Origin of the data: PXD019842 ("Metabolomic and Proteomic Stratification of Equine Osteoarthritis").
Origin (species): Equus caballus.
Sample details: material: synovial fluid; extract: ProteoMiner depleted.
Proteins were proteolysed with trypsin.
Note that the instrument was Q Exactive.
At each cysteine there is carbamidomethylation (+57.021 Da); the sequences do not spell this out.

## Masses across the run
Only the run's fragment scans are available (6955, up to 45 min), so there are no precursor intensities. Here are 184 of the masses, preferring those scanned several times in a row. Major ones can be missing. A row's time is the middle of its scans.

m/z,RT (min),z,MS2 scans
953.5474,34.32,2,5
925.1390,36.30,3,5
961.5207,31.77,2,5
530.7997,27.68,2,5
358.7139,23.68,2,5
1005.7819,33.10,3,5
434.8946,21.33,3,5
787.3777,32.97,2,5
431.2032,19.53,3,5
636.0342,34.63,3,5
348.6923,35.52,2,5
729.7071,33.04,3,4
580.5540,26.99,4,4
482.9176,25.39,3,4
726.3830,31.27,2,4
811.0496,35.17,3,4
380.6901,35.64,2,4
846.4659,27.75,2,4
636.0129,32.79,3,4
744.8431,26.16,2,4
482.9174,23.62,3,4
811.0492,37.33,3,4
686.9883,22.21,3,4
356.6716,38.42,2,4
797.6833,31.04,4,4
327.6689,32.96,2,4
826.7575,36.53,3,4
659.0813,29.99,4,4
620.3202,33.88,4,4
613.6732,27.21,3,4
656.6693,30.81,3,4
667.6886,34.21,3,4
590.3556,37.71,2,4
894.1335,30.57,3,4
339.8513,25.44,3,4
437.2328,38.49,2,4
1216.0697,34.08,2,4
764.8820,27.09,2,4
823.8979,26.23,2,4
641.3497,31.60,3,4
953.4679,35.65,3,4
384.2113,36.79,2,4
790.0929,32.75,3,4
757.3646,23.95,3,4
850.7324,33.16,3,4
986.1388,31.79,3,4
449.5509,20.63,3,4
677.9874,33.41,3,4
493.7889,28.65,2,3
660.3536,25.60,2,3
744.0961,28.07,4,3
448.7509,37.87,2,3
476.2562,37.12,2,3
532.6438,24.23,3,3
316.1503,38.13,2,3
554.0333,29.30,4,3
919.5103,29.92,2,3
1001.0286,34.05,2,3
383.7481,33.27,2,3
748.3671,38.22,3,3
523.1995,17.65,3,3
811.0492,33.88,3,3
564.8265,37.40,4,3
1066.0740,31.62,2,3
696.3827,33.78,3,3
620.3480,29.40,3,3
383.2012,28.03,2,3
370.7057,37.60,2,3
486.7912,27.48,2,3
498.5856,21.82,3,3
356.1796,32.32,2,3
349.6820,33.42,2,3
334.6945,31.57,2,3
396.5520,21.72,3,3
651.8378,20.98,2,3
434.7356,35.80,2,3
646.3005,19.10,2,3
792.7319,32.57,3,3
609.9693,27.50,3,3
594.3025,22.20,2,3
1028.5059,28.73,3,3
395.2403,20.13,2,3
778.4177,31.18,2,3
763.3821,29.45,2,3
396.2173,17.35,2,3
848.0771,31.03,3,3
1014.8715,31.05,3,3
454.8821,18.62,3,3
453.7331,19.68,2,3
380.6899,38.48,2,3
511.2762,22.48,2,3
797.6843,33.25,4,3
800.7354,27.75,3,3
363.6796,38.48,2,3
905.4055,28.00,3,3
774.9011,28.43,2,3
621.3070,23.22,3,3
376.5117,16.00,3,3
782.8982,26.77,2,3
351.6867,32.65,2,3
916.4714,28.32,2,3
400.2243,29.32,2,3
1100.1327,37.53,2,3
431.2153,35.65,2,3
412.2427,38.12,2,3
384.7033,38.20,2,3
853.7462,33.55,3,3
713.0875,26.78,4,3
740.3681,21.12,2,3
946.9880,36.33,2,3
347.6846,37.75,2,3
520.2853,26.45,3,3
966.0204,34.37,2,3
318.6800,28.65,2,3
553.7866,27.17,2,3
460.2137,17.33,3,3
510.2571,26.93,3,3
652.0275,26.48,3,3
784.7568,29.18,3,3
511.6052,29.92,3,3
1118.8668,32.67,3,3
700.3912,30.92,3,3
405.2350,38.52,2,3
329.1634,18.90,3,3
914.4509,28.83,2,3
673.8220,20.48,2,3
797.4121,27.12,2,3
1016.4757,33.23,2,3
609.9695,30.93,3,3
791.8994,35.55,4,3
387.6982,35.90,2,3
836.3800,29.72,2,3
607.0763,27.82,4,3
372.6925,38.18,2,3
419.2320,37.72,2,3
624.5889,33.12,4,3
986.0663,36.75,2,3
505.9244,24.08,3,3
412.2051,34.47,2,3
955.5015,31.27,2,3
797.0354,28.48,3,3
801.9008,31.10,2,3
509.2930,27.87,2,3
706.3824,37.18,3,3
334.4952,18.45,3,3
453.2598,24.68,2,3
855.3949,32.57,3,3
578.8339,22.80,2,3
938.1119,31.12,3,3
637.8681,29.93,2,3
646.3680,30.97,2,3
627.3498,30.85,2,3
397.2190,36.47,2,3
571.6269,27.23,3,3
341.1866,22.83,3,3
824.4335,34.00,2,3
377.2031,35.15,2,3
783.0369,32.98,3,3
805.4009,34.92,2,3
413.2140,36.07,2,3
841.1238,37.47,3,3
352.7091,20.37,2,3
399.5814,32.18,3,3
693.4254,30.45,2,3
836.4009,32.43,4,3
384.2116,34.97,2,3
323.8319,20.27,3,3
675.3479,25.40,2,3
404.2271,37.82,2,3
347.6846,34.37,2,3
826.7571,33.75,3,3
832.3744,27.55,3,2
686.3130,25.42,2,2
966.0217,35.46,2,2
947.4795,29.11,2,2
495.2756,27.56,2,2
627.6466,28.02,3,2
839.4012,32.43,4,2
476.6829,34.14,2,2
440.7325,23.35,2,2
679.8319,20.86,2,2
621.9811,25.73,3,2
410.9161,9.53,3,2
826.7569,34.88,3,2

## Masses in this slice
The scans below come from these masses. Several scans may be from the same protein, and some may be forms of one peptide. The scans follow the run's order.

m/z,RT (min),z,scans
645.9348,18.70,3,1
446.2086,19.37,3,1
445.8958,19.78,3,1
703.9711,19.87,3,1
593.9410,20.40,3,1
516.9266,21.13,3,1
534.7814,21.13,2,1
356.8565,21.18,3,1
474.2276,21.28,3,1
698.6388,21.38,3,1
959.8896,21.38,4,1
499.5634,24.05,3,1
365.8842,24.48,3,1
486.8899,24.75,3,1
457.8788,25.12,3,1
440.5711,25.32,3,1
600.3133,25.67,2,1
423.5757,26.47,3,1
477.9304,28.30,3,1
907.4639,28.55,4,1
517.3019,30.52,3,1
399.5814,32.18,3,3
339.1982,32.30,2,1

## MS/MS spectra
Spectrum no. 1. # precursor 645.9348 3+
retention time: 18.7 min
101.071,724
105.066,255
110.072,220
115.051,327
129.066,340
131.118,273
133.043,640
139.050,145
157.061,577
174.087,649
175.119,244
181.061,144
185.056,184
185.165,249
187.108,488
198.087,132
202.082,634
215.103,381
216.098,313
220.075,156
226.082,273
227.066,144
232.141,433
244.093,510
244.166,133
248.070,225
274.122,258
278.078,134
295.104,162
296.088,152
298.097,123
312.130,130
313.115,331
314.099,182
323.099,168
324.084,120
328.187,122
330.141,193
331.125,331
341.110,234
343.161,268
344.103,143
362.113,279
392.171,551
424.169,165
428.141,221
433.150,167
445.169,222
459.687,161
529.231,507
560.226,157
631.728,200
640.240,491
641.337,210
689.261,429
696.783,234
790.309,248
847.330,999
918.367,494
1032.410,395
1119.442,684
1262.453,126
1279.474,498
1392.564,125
Best candidate: NSQDVICSNAGTCHCGR, 99%
From: Integrin beta-like protein 1 (ITGBL1, A0A9L0SZM1)
Interpreted peaks: 175.119 is y1 | 232.141 is y2 | 392.171 is y3 | 529.231 is y4 | 689.261 is y5 | 790.309 is y6 | 847.330 is y7 | 424.169 is y7^2 | 918.367 is y8 | 459.687 is y8^2 | 1032.410 is y9 | 1119.442 is y10 | 560.226 is y10^2 | 1279.474 is y11 | 640.240 is y11^2 | 1392.564 is y12 | 696.783 is y12^2 | 202.082 is b2 | 330.141 is b3 | 445.169 is b4 | 1262.453 is y11-17 | 631.728 is y11-17^2 | 185.056 is b2-17 | 312.130 is b3-18 | 313.115 is b3-17 | 428.141 is b4-17 | 174.087 is a2 | 129.066 is internal AG | 187.108 is internal DV-28 | 198.087 is internal SQ-18 | 215.103 is internal DV | 216.098 is internal SQ | 220.075 is internal CS-28 | 244.093 is internal QD | 248.070 is internal CS | 274.122 is internal IC | 298.097 is internal CH | 328.187 is internal DVI | 331.125 is internal SQD | 343.161 is internal QDV | 344.103 is internal CSN-18 | 362.113 is internal CSN | 433.150 is internal CSNA | 101.071 is imm. Q | 110.072 is imm. H | 133.043 is imm. C(cam)

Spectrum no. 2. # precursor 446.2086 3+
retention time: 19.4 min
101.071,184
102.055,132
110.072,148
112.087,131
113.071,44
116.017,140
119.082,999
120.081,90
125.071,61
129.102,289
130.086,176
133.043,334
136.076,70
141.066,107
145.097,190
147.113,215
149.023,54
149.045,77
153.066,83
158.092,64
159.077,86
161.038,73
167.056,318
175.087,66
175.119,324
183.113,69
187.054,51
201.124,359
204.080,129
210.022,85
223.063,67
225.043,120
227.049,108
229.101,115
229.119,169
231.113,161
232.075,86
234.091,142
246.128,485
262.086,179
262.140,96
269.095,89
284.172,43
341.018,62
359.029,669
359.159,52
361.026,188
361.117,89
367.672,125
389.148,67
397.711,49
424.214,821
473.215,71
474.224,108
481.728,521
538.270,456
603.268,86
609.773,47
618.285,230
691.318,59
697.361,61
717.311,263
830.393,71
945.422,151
Best candidate: TCIDINECRR, 99%
From: Fibulin-1 (FBLN1, A0A3Q2GXX5)
Interpreted peaks: 175.119 is y1 | 246.128 is y3^2 | 367.672 is y5^2 | 424.214 is y6^2 | 481.728 is y7^2 | 538.270 is y8^2 | 618.285 is y9^2 | 262.086 is b2 | 158.092 is y1-17 | 474.224 is y3-17 | 603.268 is y4-17 | 359.159 is y5-17^2 | 830.393 is y6-17 | 945.422 is y7-17 | 473.215 is y7-17^2 | 609.773 is y9-17^2 | 234.091 is a2 | 389.148 is internal CID | 102.055 is imm. E | 112.087 is imm. R-17 | 133.043 is imm. C(cam)

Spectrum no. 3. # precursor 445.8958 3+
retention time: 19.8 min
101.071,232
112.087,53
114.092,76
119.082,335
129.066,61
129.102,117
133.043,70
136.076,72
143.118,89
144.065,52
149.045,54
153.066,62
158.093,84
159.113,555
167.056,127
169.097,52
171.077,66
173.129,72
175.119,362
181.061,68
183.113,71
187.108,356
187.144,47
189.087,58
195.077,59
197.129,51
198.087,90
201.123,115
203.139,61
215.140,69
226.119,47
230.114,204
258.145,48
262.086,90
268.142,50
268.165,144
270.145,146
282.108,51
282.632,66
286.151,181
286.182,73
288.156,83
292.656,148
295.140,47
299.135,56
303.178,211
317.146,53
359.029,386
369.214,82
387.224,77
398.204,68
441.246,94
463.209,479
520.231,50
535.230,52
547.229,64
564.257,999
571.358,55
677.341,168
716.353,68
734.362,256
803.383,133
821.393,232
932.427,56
Best candidate: VSVTQSGLTCQR, 99%
From: Plasminogen (PLG, A0A9L0SQ87)
Interpreted peaks: 175.119 is y1 | 303.178 is y2 | 463.209 is y3 | 564.257 is y4 | 282.632 is y4^2 | 677.341 is y5 | 734.362 is y6 | 821.393 is y7 | 187.108 is b2 | 387.224 is b4 | 158.093 is y1-17 | 286.151 is y2-17 | 547.229 is y4-17 | 716.353 is y6-18 | 803.383 is y7-18 | 932.427 is y8-17 | 169.097 is b2-18 | 268.165 is b3-18 | 369.214 is b4-18 | 159.113 is a2 | 173.129 is internal VT-28 | 183.113 is internal VT-18 | 187.144 is internal LT-28 | 197.129 is internal LT-18 | 201.123 is internal VT | 215.140 is internal LT | 230.114 is internal TQ | 258.145 is internal SGL | 262.086 is internal TC | 270.145 is internal SVT-18 | 288.156 is internal SVT | 299.135 is internal TQS-18 | 317.146 is internal TQS | 101.071 is imm. Q | 112.087 is imm. R-17 | 133.043 is imm. C(cam)

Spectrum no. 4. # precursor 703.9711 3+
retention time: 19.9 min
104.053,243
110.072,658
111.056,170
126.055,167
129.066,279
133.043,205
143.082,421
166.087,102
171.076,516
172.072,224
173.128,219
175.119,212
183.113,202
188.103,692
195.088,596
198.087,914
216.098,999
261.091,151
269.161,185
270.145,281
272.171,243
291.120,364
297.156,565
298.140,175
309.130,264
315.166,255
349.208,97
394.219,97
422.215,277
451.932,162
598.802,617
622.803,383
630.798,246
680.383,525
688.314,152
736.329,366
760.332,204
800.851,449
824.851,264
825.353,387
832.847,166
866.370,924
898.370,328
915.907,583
Best candidate: NTVM[Oxidation]ECDACGMQPARTPR, 70%; NTVMECDACGM[Oxidation]QPARTPR, 20%
From: Cartilage oligomeric matrix protein (COMP, F6U3D3)
Interpreted peaks (best match): 175.119 is y1 | 272.171 is y2 | 349.208 is y6^2 | 622.803 is y11^2 | 760.332 is y13^2 | 824.851 is y14^2 | 898.370 is y15^2 | 216.098 is b2 | 315.166 is b3 | 680.383 is y6-17 | 866.370 is y15-64^2 | 198.087 is b2-18 | 297.156 is b3-18 | 298.140 is b3-17 | 188.103 is a2 | 104.053 is imm. M | 133.043 is imm. C(cam) | 825.353 is y14^2 isotope

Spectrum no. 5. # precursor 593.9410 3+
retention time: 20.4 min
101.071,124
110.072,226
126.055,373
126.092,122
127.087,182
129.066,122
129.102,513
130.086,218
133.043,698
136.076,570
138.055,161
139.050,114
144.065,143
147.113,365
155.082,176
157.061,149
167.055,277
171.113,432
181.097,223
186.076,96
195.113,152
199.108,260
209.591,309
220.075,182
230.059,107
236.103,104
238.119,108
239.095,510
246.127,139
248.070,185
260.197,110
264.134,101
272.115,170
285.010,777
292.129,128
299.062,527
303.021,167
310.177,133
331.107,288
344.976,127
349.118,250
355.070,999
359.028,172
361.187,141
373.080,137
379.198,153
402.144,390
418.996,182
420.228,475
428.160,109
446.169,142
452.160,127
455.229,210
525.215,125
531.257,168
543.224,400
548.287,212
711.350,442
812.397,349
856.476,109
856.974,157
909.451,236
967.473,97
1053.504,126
Best candidate: CSTPPPSSGPTYQCLK, 99%
From: Plasminogen (PLG, A0A9L0SQ87)
Interpreted peaks: 147.113 is y1 | 260.197 is y2 | 420.228 is y3 | 548.287 is y4 | 711.350 is y5 | 812.397 is y6 | 909.451 is y7 | 455.229 is y7^2 | 1053.504 is y9 | 248.070 is b2 | 349.118 is b3 | 446.169 is b4 | 543.224 is b5 | 129.102 is y1-18 | 130.086 is y1-17 | 531.257 is y4-17 | 230.059 is b2-18 | 331.107 is b3-18 | 428.160 is b4-18 | 525.215 is b5-18 | 133.043 is a1 | 220.075 is a2 | 379.198 is internal PPPS | 452.160 is internal YQC | 101.071 is imm. Q | 136.076 is imm. Y

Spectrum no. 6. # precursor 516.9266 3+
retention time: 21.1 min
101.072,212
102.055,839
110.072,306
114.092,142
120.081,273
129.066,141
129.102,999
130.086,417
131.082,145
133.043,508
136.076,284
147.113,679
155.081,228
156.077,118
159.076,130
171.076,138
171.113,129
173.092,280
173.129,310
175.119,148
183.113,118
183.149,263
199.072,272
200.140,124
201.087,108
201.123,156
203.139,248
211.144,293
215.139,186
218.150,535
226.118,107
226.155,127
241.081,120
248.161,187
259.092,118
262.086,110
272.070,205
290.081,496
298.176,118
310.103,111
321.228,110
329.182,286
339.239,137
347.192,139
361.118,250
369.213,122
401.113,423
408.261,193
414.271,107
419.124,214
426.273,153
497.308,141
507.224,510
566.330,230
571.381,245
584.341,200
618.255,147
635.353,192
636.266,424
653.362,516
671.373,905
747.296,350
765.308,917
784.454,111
Best candidate: KPLSASSIEECEAK, 99%
From: Plasminogen (PLG, A0A9L0SQ87)
Interpreted peaks: 147.113 is y1 | 218.150 is y2 | 347.192 is y3 | 507.224 is y4 | 636.266 is y5 | 765.308 is y6 | 226.155 is b2 | 339.239 is b3 | 426.273 is b4 | 497.308 is b5 | 584.341 is b6 | 671.373 is b7 | 784.454 is b8 | 129.102 is y1-18 | 130.086 is y1-17 | 200.140 is y2-18 | 201.123 is y2-17 | 329.182 is y3-18 | 618.255 is y5-18 | 747.296 is y6-18 | 321.228 is b3-18 | 408.261 is b4-18 | 566.330 is b6-18 | 653.362 is b7-18 | 131.082 is internal SA-28 | 159.076 is internal SA | 173.092 is internal EA-28 | 183.149 is internal PL-28 | 201.087 is internal EA | 211.144 is internal PL | 241.081 is internal EE-18 | 259.092 is internal EE | 262.086 is internal EC-28 | 272.070 is internal EC-18 | 290.081 is internal EC | 298.176 is internal PLS | 361.118 is internal CEA | 369.213 is internal PLSA | 401.113 is internal EEC-18 | 419.124 is internal EEC | 102.055 is imm. E | 133.043 is imm. C(cam)

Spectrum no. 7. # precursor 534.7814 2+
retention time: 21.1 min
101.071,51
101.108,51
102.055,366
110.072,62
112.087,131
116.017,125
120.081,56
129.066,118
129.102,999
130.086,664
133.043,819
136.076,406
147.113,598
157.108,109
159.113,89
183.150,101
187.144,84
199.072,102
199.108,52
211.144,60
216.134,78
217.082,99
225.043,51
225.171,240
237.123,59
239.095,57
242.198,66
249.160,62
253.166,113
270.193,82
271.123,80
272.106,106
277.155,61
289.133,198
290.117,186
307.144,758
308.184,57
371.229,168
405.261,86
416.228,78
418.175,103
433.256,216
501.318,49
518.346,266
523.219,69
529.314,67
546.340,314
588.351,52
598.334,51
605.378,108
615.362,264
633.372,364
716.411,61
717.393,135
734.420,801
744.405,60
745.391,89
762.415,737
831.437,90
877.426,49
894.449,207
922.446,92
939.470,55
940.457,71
Best candidate: RIYLSECK, 99%
From: Plasminogen (PLG, A0A9L0SQ87)
Interpreted peaks: 147.113 is y1 | 307.144 is y2 | 523.219 is y4 | 270.193 is b2 | 433.256 is b3 | 546.340 is b4 | 633.372 is b5 | 762.415 is b6 | 922.446 is b7 | 129.102 is y1-18 | 130.086 is y1-17 | 289.133 is y2-18 | 290.117 is y2-17 | 418.175 is y3-18 | 253.166 is b2-17 | 416.228 is b3-17 | 529.314 is b4-17 | 615.362 is b5-18 | 308.184 is b5-18^2 | 744.405 is b6-18 | 745.391 is b6-17 | 242.198 is a2 | 405.261 is a3 | 518.346 is a4 | 605.378 is a5 | 734.420 is a6 | 894.449 is a7 | 199.072 is internal SE-18 | 217.082 is internal SE | 249.160 is internal IY-28 | 277.155 is internal IY | 101.108 is imm. K | 102.055 is imm. E | 112.087 is imm. R-17 | 133.043 is imm. C(cam) | 136.076 is imm. Y

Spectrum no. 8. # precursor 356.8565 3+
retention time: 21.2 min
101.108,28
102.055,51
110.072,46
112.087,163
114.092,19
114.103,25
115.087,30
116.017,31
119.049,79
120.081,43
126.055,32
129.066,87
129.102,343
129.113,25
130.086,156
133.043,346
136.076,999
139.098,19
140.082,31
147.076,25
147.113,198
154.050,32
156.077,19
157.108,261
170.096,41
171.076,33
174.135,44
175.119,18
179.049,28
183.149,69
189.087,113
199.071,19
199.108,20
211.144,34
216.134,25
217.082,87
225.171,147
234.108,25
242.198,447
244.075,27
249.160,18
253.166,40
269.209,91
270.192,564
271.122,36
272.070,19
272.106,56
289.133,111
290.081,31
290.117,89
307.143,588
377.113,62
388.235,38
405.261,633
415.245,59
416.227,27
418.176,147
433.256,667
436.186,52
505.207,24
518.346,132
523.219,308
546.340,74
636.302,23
The same neutral mass as scan 7, in a different charge state and at about the same time. Recurring here: that scan's b2, b3, b4, y1, y2 and y4.
Best candidate: RIYLSECK, 99%
From: Plasminogen (PLG, A0A9L0SQ87)
Interpreted peaks: 147.113 is y1 | 307.143 is y2 | 436.186 is y3 | 523.219 is y4 | 636.302 is y5 | 270.192 is b2 | 433.256 is b3 | 546.340 is b4 | 129.102 is y1-18 | 130.086 is y1-17 | 289.133 is y2-18 | 290.117 is y2-17 | 418.176 is y3-18 | 505.207 is y4-18 | 253.166 is b2-17 | 415.245 is b3-18 | 416.227 is b3-17 | 129.113 is a1 | 242.198 is a2 | 405.261 is a3 | 518.346 is a4 | 189.087 is internal SE-28 | 199.071 is internal SE-18 | 217.082 is internal SE | 272.070 is internal EC-18 | 290.081 is internal EC | 377.113 is internal SEC | 101.108 is imm. K | 102.055 is imm. E | 112.087 is imm. R-17 | 133.043 is imm. C(cam) | 136.076 is imm. Y

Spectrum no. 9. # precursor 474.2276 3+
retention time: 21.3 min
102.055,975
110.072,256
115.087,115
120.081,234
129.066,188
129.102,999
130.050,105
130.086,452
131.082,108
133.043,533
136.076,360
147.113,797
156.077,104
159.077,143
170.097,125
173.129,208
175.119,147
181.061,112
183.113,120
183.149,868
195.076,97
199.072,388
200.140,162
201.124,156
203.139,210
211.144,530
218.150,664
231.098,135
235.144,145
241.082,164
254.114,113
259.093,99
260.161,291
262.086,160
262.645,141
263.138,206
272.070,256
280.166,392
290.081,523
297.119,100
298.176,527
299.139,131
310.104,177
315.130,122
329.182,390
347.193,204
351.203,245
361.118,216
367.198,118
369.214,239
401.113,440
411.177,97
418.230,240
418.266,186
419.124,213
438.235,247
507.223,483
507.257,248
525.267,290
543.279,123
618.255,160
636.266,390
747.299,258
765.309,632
Against scan 6, the neutral mass is about 128.10 Da lighter. Shared peaks include scan 6's y1, y2, y3, y4, y5 and y6. Shifted by that mass: scan 6's b3 to 211.144 (b2 here), b4 to 298.176 (b3 here), b5 to 369.214 (b4 here), b7 to 543.279 (b6 here).
Best candidate: PLSASSIEECEAK, 99%
From: Plasminogen (PLG, A0A9L0SQ87)
Interpreted peaks: 147.113 is y1 | 218.150 is y2 | 347.193 is y3 | 507.223 is y4 | 254.114 is y4^2 | 636.266 is y5 | 765.309 is y6 | 211.144 is b2 | 298.176 is b3 | 369.214 is b4 | 543.279 is b6 | 129.102 is y1-18 | 130.086 is y1-17 | 200.140 is y2-18 | 201.124 is y2-17 | 329.182 is y3-18 | 618.255 is y5-18 | 747.299 is y6-18 | 280.166 is b3-18 | 351.203 is b4-18 | 438.235 is b5-18 | 525.267 is b6-18 | 183.149 is a2 | 131.082 is internal SA-28 | 159.077 is internal SA | 231.098 is internal EE-28 | 241.082 is internal EE-18 | 259.093 is internal EE | 262.086 is internal EC-28 | 272.070 is internal EC-18 | 290.081 is internal EC | 361.118 is internal CEA | 401.113 is internal EEC-18 | 419.124 is internal EEC | 102.055 is imm. E | 133.043 is imm. C(cam)

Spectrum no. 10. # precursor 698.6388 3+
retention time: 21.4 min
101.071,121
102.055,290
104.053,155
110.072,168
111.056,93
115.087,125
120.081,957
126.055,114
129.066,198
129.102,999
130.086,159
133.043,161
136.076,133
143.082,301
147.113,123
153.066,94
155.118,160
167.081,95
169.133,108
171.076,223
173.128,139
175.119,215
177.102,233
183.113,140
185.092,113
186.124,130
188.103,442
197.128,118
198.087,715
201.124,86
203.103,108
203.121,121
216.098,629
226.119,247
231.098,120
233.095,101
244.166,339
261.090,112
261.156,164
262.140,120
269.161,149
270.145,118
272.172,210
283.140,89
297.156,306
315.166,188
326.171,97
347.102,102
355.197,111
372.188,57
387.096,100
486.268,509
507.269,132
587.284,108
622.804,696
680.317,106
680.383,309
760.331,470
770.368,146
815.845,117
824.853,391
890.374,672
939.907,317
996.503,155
Best candidate: NTVMECDACGMQPARTPR, 99%
From: Cartilage oligomeric matrix protein (COMP, F6U3D3)
Interpreted peaks: 175.119 is y1 | 272.172 is y2 | 507.269 is y9^2 | 587.284 is y10^2 | 622.804 is y11^2 | 680.317 is y12^2 | 760.331 is y13^2 | 824.853 is y14^2 | 890.374 is y15^2 | 939.907 is y16^2 | 216.098 is b2 | 315.166 is b3 | 680.383 is y6-17 | 996.503 is y9-17 | 815.845 is y14-18^2 | 198.087 is b2-18 | 297.156 is b3-18 | 188.103 is a2 | 173.128 is internal TV-28 | 183.113 is internal TV-18 | 201.124 is internal TV | 226.119 is internal QP | 233.095 is internal ME-28 | 261.090 is internal ME | 347.102 is internal CDA | 101.071 is imm. Q | 102.055 is imm. E | 104.053 is imm. M | 133.043 is imm. C(cam)

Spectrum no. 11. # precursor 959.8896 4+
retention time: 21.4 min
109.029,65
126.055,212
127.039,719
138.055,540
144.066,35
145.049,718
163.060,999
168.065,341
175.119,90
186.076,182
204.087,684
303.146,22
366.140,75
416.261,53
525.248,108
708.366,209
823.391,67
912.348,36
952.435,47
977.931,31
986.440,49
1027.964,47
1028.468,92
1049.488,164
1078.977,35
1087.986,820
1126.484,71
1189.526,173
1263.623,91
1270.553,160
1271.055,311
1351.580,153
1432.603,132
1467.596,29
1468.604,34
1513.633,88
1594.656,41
Best candidate: YRCN[Glycan:HexNAc2Hex9]DTIPEDYEIQR, 90%
From: Cartilage oligomeric matrix protein (COMP, F6U3D3)
Interpreted peaks: 175.119 is y1 | 416.261 is y3 | 708.366 is y5 | 823.391 is y6 | 952.435 is y7 | 1049.488 is y8 | 525.248 is y8^2 | 1263.623 is y10 | 303.146 is b2-17 | 138.055 is HexNAc fragment | 144.066 is HexNAc fragment | 168.065 is HexNAc-2H2O | 186.076 is HexNAc-H2O | 204.087 is HexNAc | 366.140 is HexHexNAc | 986.440 is Y0^2 | 1087.986 is Y1^2 | 1189.526 is Y2^2 | 1270.553 is Y3^2 | 1351.580 is Y4^2 | 1432.603 is Y5^2 | 1271.055 is Y3^2 isotope

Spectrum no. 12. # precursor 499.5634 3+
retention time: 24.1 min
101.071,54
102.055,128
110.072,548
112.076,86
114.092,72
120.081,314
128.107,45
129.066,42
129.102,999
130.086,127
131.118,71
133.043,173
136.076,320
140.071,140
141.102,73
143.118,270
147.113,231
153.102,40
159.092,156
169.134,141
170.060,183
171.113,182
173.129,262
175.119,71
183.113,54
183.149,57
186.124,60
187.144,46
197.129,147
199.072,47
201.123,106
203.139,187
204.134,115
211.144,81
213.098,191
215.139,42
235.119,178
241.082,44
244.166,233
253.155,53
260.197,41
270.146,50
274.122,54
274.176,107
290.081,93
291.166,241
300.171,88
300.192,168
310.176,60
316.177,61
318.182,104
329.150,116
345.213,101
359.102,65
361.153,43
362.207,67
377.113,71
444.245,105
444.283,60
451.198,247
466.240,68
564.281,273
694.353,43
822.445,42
Best candidate: SLCESADGILCSGK, 99%
From: Integrin beta-like protein 1 (ITGBL1, A0A9L0SZM1)
Interpreted peaks: 147.113 is y1 | 204.134 is y2 | 291.166 is y3 | 451.198 is y4 | 564.281 is y5 | 201.123 is b2 | 361.153 is b3 | 129.102 is y1-18 | 130.086 is y1-17 | 186.124 is y2-18 | 183.113 is b2-18 | 173.129 is a2 | 102.055 is imm. E | 133.043 is imm. C(cam)

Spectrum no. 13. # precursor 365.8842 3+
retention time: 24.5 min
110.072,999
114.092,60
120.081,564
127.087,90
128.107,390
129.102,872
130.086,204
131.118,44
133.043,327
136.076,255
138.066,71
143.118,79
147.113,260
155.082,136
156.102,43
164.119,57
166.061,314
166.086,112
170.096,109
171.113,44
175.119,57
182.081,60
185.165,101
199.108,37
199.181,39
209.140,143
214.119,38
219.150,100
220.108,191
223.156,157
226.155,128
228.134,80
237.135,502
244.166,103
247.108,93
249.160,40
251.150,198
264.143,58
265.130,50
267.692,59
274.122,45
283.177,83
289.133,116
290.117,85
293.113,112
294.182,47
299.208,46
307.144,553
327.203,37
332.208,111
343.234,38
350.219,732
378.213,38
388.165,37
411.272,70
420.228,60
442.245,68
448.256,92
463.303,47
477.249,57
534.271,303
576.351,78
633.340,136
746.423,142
Best candidate: IVHLVGGLCK, 99%
From: Serpin family A member 3 (SERPINA3, F6ZLR1)
Interpreted peaks: 147.113 is y1 | 307.144 is y2 | 420.228 is y3 | 477.249 is y4 | 534.271 is y5 | 633.340 is y6 | 746.423 is y7 | 442.245 is y8^2 | 350.219 is b3 | 463.303 is b4 | 129.102 is y1-18 | 130.086 is y1-17 | 289.133 is y2-18 | 290.117 is y2-17 | 332.208 is b3-18 | 185.165 is a2 | 214.119 is internal VGG | 228.134 is internal GGL | 327.203 is internal LVGG | 388.165 is internal GGLC | 110.072 is imm. H | 133.043 is imm. C(cam)

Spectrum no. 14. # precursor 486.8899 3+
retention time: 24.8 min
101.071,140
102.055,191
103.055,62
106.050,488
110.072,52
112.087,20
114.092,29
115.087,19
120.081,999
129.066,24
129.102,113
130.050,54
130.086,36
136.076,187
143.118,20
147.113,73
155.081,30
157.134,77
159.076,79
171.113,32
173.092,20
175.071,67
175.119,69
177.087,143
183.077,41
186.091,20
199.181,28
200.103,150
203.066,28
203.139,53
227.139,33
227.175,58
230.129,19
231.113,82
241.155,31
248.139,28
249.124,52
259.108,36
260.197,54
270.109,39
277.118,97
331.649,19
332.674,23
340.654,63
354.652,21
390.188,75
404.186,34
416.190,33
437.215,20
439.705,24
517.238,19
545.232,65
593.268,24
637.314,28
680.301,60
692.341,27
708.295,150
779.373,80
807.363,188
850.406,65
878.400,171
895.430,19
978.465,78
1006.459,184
Best candidate: DSGREYVAQFEAS, 99%
From: Apolipoprotein A-I (APOA1, A0A9L0RR06)
Interpreted peaks: 106.050 is y1 | 177.087 is y2 | 203.066 is b2 | 416.190 is b4 | 545.232 is b5 | 708.295 is b6 | 354.652 is b6^2 | 807.363 is b7 | 404.186 is b7^2 | 878.400 is b8 | 439.705 is b8^2 | 1006.459 is b9 | 159.076 is y2-18 | 175.071 is a2 | 517.238 is a5 | 680.301 is a6 | 779.373 is a7 | 850.406 is a8 | 978.465 is a9 | 143.118 is internal VA-28 | 171.113 is internal VA | 200.103 is internal AQ | 249.124 is internal FE-28 | 259.108 is internal FE-18 | 277.118 is internal FE | 101.071 is imm. Q | 102.055 is imm. E | 112.087 is imm. R-17 | 120.081 is imm. F | 136.076 is imm. Y

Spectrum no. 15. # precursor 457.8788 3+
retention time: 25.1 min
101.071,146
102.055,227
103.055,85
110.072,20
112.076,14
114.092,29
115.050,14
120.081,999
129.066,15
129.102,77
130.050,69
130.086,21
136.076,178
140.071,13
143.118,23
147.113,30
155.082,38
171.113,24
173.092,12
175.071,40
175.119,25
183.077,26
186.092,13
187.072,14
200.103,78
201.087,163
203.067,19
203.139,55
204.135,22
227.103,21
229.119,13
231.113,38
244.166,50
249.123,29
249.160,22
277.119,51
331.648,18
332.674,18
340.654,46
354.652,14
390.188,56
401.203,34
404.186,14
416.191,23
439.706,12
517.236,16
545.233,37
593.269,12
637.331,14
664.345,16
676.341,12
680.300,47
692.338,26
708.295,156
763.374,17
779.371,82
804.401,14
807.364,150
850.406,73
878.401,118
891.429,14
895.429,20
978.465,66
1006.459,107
Relative to scan 14, the neutral mass is about 87.03 Da lighter. Shared peaks include scan 14's b5, b6, b6^2, b7, b7^2, b8, b8^2 and b9.
Best candidate: DSGREYVAQFEA, 99%
From: Apolipoprotein A-I (APOA1, A0A9L0RR06)
Interpreted peaks: 203.067 is b2 | 416.191 is b4 | 545.233 is b5 | 708.295 is b6 | 354.652 is b6^2 | 807.364 is b7 | 404.186 is b7^2 | 878.401 is b8 | 439.706 is b8^2 | 1006.459 is b9 | 201.087 is y2-18 | 175.071 is a2 | 517.236 is a5 | 680.300 is a6 | 779.371 is a7 | 850.406 is a8 | 978.465 is a9 | 143.118 is internal VA-28 | 171.113 is internal VA | 200.103 is internal AQ | 249.123 is internal FE-28 | 277.119 is internal FE | 101.071 is imm. Q | 102.055 is imm. E | 120.081 is imm. F | 136.076 is imm. Y

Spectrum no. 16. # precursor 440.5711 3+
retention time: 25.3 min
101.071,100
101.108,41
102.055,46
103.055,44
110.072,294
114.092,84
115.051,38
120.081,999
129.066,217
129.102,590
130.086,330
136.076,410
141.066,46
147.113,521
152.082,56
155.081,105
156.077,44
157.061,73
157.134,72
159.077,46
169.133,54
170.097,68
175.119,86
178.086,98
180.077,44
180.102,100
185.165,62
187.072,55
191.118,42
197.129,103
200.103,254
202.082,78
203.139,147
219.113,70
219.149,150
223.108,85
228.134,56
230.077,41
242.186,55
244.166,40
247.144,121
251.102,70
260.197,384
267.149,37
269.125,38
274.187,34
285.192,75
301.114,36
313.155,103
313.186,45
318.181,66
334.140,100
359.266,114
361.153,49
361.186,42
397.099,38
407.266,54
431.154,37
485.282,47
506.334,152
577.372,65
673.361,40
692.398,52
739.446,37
Best candidate: AGALNSNDAFVLK, 99%
From: Gelsolin (GSN, Q28372)
Interpreted peaks: 147.113 is y1 | 260.197 is y2 | 359.266 is y3 | 506.334 is y4 | 577.372 is y5 | 692.398 is y6 | 129.066 is b2 | 200.103 is b3 | 313.186 is b4 | 129.102 is y1-18 | 130.086 is y1-17 | 242.186 is y2-18 | 101.071 is a2 | 285.192 is a4 | 159.077 is internal DA-28 | 187.072 is internal DA | 191.118 is internal AF-28 | 202.082 is internal NS | 219.113 is internal AF | 219.149 is internal FV-28 | 228.134 is internal LN | 230.077 is internal ND | 247.144 is internal FV | 301.114 is internal NDA | 318.181 is internal AFV | 334.140 is internal DAF | 431.154 is internal NSND | 101.108 is imm. K | 120.081 is imm. F

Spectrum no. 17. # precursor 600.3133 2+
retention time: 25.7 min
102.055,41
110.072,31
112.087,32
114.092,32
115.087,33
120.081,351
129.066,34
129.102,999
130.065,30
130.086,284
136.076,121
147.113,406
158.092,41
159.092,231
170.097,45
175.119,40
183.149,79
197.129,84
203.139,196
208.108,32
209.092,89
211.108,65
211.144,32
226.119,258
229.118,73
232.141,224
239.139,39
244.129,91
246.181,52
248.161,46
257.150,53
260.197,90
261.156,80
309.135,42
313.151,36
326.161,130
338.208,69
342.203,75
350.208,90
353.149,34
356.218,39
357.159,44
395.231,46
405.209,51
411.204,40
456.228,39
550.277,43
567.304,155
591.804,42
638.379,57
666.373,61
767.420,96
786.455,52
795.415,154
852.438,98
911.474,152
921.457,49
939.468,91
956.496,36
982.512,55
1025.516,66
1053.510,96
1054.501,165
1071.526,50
Best candidate: [Gln->pyro-Glu]-QIWRVEGSNK, 99%
From: Gelsolin (GSN, Q28372)
Interpreted peaks: 147.113 is y1 | 261.156 is y2 | 405.209 is y4 | 411.204 is b3 | 567.304 is b4 | 666.373 is b5 | 795.415 is b6 | 852.438 is b7 | 939.468 is b8 | 1053.510 is b9 | 129.102 is y1-18 | 130.086 is y1-17 | 244.129 is y2-17 | 550.277 is b4-17 | 921.457 is b8-18 | 197.129 is a2 | 638.379 is a5 | 767.420 is a6 | 911.474 is a8 | 1025.516 is a9 | 591.804 is parent-17^2 | 102.055 is imm. E | 112.087 is imm. R-17 | 159.092 is imm. W

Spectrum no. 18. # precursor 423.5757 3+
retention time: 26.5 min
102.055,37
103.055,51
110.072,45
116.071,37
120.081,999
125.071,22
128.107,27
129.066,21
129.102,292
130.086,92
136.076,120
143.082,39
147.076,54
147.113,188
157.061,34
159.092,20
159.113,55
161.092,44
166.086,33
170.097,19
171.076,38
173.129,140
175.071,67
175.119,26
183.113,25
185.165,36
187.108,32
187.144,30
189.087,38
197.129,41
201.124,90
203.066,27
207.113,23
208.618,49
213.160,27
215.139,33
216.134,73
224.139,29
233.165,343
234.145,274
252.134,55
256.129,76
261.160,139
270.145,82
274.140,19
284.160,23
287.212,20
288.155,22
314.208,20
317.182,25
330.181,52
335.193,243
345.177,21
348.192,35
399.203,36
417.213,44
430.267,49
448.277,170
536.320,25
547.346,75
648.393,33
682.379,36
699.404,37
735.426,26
Best candidate: FLSSVSTVLTSK, 99%
From: Hemoglobin subunit alpha (HBA, P01958) (or a close relative)
Interpreted peaks: 147.113 is y1 | 234.145 is y2 | 335.193 is y3 | 448.277 is y4 | 547.346 is y5 | 648.393 is y6 | 735.426 is y7 | 261.160 is b2 | 348.192 is b3 | 129.102 is y1-18 | 130.086 is y1-17 | 216.134 is y2-18 | 317.182 is y3-18 | 430.267 is y4-18 | 330.181 is b3-18 | 417.213 is b4-18 | 233.165 is a2 | 147.076 is internal SS-28 | 157.061 is internal SS-18 | 159.113 is internal SV-28 | 161.092 is internal ST-28 | 171.076 is internal ST-18 | 173.129 is internal LS-28 | 175.071 is internal SS | 183.113 is internal LS-18 | 185.165 is internal VL-28 | 187.108 is internal SV | 187.144 is internal LT-28 | 189.087 is internal ST | 197.129 is internal LT-18 | 201.124 is internal LS | 213.160 is internal VL | 215.139 is internal LT | 256.129 is internal SSV-18 | 270.145 is internal LSS-18 | 274.140 is internal SSV | 288.155 is internal LSS | 314.208 is internal TVL | 120.081 is imm. F

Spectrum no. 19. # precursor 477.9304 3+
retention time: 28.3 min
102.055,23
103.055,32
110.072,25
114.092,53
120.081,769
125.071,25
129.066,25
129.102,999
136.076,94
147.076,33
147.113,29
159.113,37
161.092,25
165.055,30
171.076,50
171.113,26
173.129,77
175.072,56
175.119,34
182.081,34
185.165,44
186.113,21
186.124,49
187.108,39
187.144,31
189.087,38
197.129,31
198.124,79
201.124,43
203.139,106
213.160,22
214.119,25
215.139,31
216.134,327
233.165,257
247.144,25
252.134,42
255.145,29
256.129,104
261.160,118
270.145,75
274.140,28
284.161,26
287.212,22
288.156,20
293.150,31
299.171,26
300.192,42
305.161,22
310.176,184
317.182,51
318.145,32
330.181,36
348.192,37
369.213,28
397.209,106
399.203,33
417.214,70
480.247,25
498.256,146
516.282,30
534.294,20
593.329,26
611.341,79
Relative to scan 18, the neutral mass is about 163.06 Da heavier. Recurring here: that scan's b2 and b3. Shifted by that mass: that scan's y1 to 310.176 (y2 here), y2 to 397.209 (y3 here), y3 to 498.256 (y4 here), y4 to 611.341 (y5 here).
Best candidate: FLSSVSTVLTSKY, 99%
From: Hemoglobin subunit alpha (HBA, P01958) (or a close relative)
Interpreted peaks: 182.081 is y1 | 310.176 is y2 | 397.209 is y3 | 498.256 is y4 | 611.341 is y5 | 261.160 is b2 | 348.192 is b3 | 534.294 is b5 | 293.150 is y2-17 | 147.076 is y2-17^2 | 480.247 is y4-18 | 593.329 is y5-18 | 330.181 is b3-18 | 417.214 is b4-18 | 516.282 is b5-18 | 233.165 is a2 | 159.113 is internal SV-28 | 161.092 is internal ST-28 | 171.076 is internal ST-18 | 173.129 is internal LS-28 | 175.072 is internal SS | 185.165 is internal VL-28 | 187.108 is internal SV | 187.144 is internal LT-28 | 189.087 is internal ST | 197.129 is internal LT-18 | 198.124 is internal SK-18 | 201.124 is internal LS | 213.160 is internal VL | 215.139 is internal LT | 216.134 is internal SK | 256.129 is internal SSV-18 | 270.145 is internal LSS-18 | 274.140 is internal SSV | 288.156 is internal LSS | 299.171 is internal TSK-18 | 317.182 is internal TSK | 120.081 is imm. F | 136.076 is imm. Y

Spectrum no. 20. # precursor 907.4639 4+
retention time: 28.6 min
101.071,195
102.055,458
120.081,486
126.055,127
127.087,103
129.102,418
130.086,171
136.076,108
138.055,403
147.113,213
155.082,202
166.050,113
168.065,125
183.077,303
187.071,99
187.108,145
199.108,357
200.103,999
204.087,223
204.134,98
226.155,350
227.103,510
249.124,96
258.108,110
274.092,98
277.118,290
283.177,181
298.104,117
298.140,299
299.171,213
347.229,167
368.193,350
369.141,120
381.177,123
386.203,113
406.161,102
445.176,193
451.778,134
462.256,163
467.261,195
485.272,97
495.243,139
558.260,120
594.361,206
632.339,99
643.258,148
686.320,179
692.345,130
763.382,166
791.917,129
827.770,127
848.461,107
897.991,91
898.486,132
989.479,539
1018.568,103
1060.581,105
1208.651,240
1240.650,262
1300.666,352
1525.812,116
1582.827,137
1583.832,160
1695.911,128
Best candidate: AQVSVFEEGAEPEAM[Oxidation]LQVLGPKPTLPEATEDTVK, 99%
From: Gelsolin (GSN, Q28372)
Interpreted peaks: 147.113 is y1 | 347.229 is y3 | 462.256 is y4 | 692.345 is y6 | 763.382 is y7 | 989.479 is y9 | 495.243 is y9^2 | 1300.666 is y12 | 1525.812 is y14 | 1582.827 is y15 | 791.917 is y15^2 | 1695.911 is y16 | 848.461 is y16^2 | 897.991 is y17^2 | 1018.568 is y19^2 | 1240.650 is y23^2 | 200.103 is b2 | 299.171 is b3 | 386.203 is b4 | 485.272 is b5 | 632.339 is b6 | 129.102 is y1-18 | 130.086 is y1-17 | 1208.651 is y23-64^2 | 183.077 is b2-17 | 368.193 is b4-18 | 467.261 is b5-18 | 127.087 is internal GP-28 | 155.082 is internal GP | 187.071 is internal EG | 187.108 is internal VS | 199.108 is internal PT | 226.155 is internal PK | 227.103 is internal EP | 249.124 is internal FE-28 | 258.108 is internal EGA | 277.118 is internal FE | 283.177 is internal GPK | 298.140 is internal AEP | 406.161 is internal FEE | 445.176 is internal PEAM[Oxidation] | 558.260 is internal PEAM[Oxidation]L | 643.258 is internal PEATED | 686.320 is internal PEAM[Oxidation]LQ | 101.071 is imm. Q | 102.055 is imm. E | 120.081 is imm. F | 898.486 is y17^2 isotope | 1583.832 is y15 isotope

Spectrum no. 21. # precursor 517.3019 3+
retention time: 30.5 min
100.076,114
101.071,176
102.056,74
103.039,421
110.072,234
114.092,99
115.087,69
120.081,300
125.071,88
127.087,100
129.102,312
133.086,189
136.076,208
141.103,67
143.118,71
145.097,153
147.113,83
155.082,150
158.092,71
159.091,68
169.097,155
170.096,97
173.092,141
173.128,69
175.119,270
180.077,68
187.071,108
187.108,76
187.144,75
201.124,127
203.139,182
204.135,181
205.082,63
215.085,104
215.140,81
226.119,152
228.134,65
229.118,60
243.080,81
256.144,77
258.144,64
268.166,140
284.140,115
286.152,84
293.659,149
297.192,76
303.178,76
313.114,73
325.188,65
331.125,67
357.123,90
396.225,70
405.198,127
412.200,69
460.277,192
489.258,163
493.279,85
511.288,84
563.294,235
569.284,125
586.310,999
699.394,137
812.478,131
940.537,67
Best candidate: ATLGPAVQLLPWQR, 99%
From: Complement factor D (A0A3Q2LBP6)
Interpreted peaks: 175.119 is y1 | 303.178 is y2 | 489.258 is y3 | 586.310 is y4 | 293.659 is y4^2 | 699.394 is y5 | 812.478 is y6 | 940.537 is y7 | 173.092 is b2 | 511.288 is b6 | 158.092 is y1-17 | 286.152 is y2-17 | 569.284 is y4-17 | 155.082 is b2-18 | 268.166 is b3-18 | 325.188 is b4-18 | 493.279 is b6-18 | 145.097 is a2 | 226.119 is internal GPA | 396.225 is internal PAVQ | 412.200 is internal PWQ | 101.071 is imm. Q | 159.091 is imm. W

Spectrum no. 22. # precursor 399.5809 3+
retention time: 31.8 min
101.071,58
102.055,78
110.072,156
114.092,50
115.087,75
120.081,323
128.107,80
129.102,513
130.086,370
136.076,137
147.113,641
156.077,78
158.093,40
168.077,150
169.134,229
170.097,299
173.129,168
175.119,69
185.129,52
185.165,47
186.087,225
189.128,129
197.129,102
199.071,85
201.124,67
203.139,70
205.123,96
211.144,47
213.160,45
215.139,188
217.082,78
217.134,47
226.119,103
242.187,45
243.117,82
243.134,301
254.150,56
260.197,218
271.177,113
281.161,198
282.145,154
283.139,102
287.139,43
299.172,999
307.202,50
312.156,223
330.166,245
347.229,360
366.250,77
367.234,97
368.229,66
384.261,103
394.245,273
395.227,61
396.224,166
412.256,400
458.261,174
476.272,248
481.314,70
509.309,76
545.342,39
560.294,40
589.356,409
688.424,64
Best candidate: QGLLPVLESLK, 99%
From: Apolipoprotein A-I (APOA1, A0A9L0RR06)
Interpreted peaks: 147.113 is y1 | 260.197 is y2 | 347.229 is y3 | 476.272 is y4 | 589.356 is y5 | 688.424 is y6 | 186.087 is b2 | 299.172 is b3 | 412.256 is b4 | 509.309 is b5 | 129.102 is y1-18 | 130.086 is y1-17 | 242.187 is y2-18 | 458.261 is y4-18 | 168.077 is b2-18 | 281.161 is b3-18 | 282.145 is b3-17 | 394.245 is b4-18 | 395.227 is b4-17 | 101.071 is a1 | 158.093 is a2 | 271.177 is a3 | 384.261 is a4 | 481.314 is a5 | 169.134 is internal PV-28 | 173.129 is internal SL-28 | 185.165 is internal VL-28 | 197.129 is internal PV | 199.071 is internal ES-18 | 201.124 is internal SL | 211.144 is internal LP | 213.160 is internal VL | 215.139 is internal LE-28 | 217.082 is internal ES | 243.134 is internal LE | 312.156 is internal LES-18 | 330.166 is internal LES | 102.055 is imm. E

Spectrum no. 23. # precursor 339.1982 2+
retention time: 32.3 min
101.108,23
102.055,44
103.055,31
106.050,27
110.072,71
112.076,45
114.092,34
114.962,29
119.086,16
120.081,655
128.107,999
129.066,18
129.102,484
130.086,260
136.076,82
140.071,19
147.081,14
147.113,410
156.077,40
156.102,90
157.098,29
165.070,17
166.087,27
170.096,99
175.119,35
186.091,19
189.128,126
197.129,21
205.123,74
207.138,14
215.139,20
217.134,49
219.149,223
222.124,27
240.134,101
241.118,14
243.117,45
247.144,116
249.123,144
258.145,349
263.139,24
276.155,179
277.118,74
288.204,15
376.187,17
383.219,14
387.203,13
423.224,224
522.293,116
Best candidate: no reliable match

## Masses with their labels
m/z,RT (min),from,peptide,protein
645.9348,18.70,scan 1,NSQDVICSNAGTCHCGR,ITGBL1
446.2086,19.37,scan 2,TCIDINECRR,FBLN1
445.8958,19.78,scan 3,VSVTQSGLTCQR,PLG
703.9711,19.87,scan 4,NTVM[Oxidation]ECDACGMQPARTPR (site uncertain),COMP
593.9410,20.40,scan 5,CSTPPPSSGPTYQCLK,PLG
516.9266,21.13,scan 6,KPLSASSIEECEAK,PLG
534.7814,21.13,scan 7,RIYLSECK,PLG
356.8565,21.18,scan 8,RIYLSECK,PLG
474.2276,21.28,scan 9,PLSASSIEECEAK,PLG
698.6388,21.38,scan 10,NTVMECDACGMQPARTPR,COMP
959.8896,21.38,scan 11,YRCN[Glycan:HexNAc2Hex9]DTIPEDYEIQR,COMP
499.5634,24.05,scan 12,SLCESADGILCSGK,ITGBL1
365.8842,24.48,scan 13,IVHLVGGLCK,SERPINA3
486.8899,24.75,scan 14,DSGREYVAQFEAS,APOA1
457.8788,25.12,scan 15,DSGREYVAQFEA,APOA1
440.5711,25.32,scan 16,AGALNSNDAFVLK,GSN
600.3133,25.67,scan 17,[Gln->pyro-Glu]-QIWRVEGSNK,GSN
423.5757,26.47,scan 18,FLSSVSTVLTSK,HBA (or a close relative)
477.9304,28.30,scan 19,FLSSVSTVLTSKY,HBA (or a close relative)
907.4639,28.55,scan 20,AQVSVFEEGAEPEAM[Oxidation]LQVLGPKPTLPEATEDTVK,GSN
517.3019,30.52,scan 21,ATLGPAVQLLPWQR,Complement factor D (A0A3Q2LBP6)
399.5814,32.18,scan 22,QGLLPVLESLK,APOA1
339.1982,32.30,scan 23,unlabelled,-

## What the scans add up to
- Scans 1 and 12: 2 peptides of Integrin beta-like protein 1 (ITGBL1, A0A9L0SZM1). These scans cover residues 145-161 and 413-426 of its 494 residues.
- Scans 3, 5, 6, 7, 8 and 9: 5 peptides of Plasminogen (PLG, A0A9L0SQ87). These scans cover residues 106-119, 164-171, 329-344 and 354-365 of its 878 residues.
- Scans 4, 10 and 11: 2 peptides of Cartilage oligomeric matrix protein (COMP, F6U3D3). These scans cover residues 69-86 and 743-757 of its 761 residues.
- Scans 14, 15 and 22: 3 peptides of Apolipoprotein A-I (APOA1, A0A9L0RR06). These scans cover residues 47-59 and 224-234 of its 251 residues.
- Scans 16, 17 and 20: 3 peptides of Gelsolin (GSN, Q28372). These scans cover residues 205-238, 397-406 and 534-546 of its 731 residues.
- Scans 18 and 19: 2 peptides of Hemoglobin subunit alpha (HBA, P01958). These scans cover residues 129-141 of its 142 residues.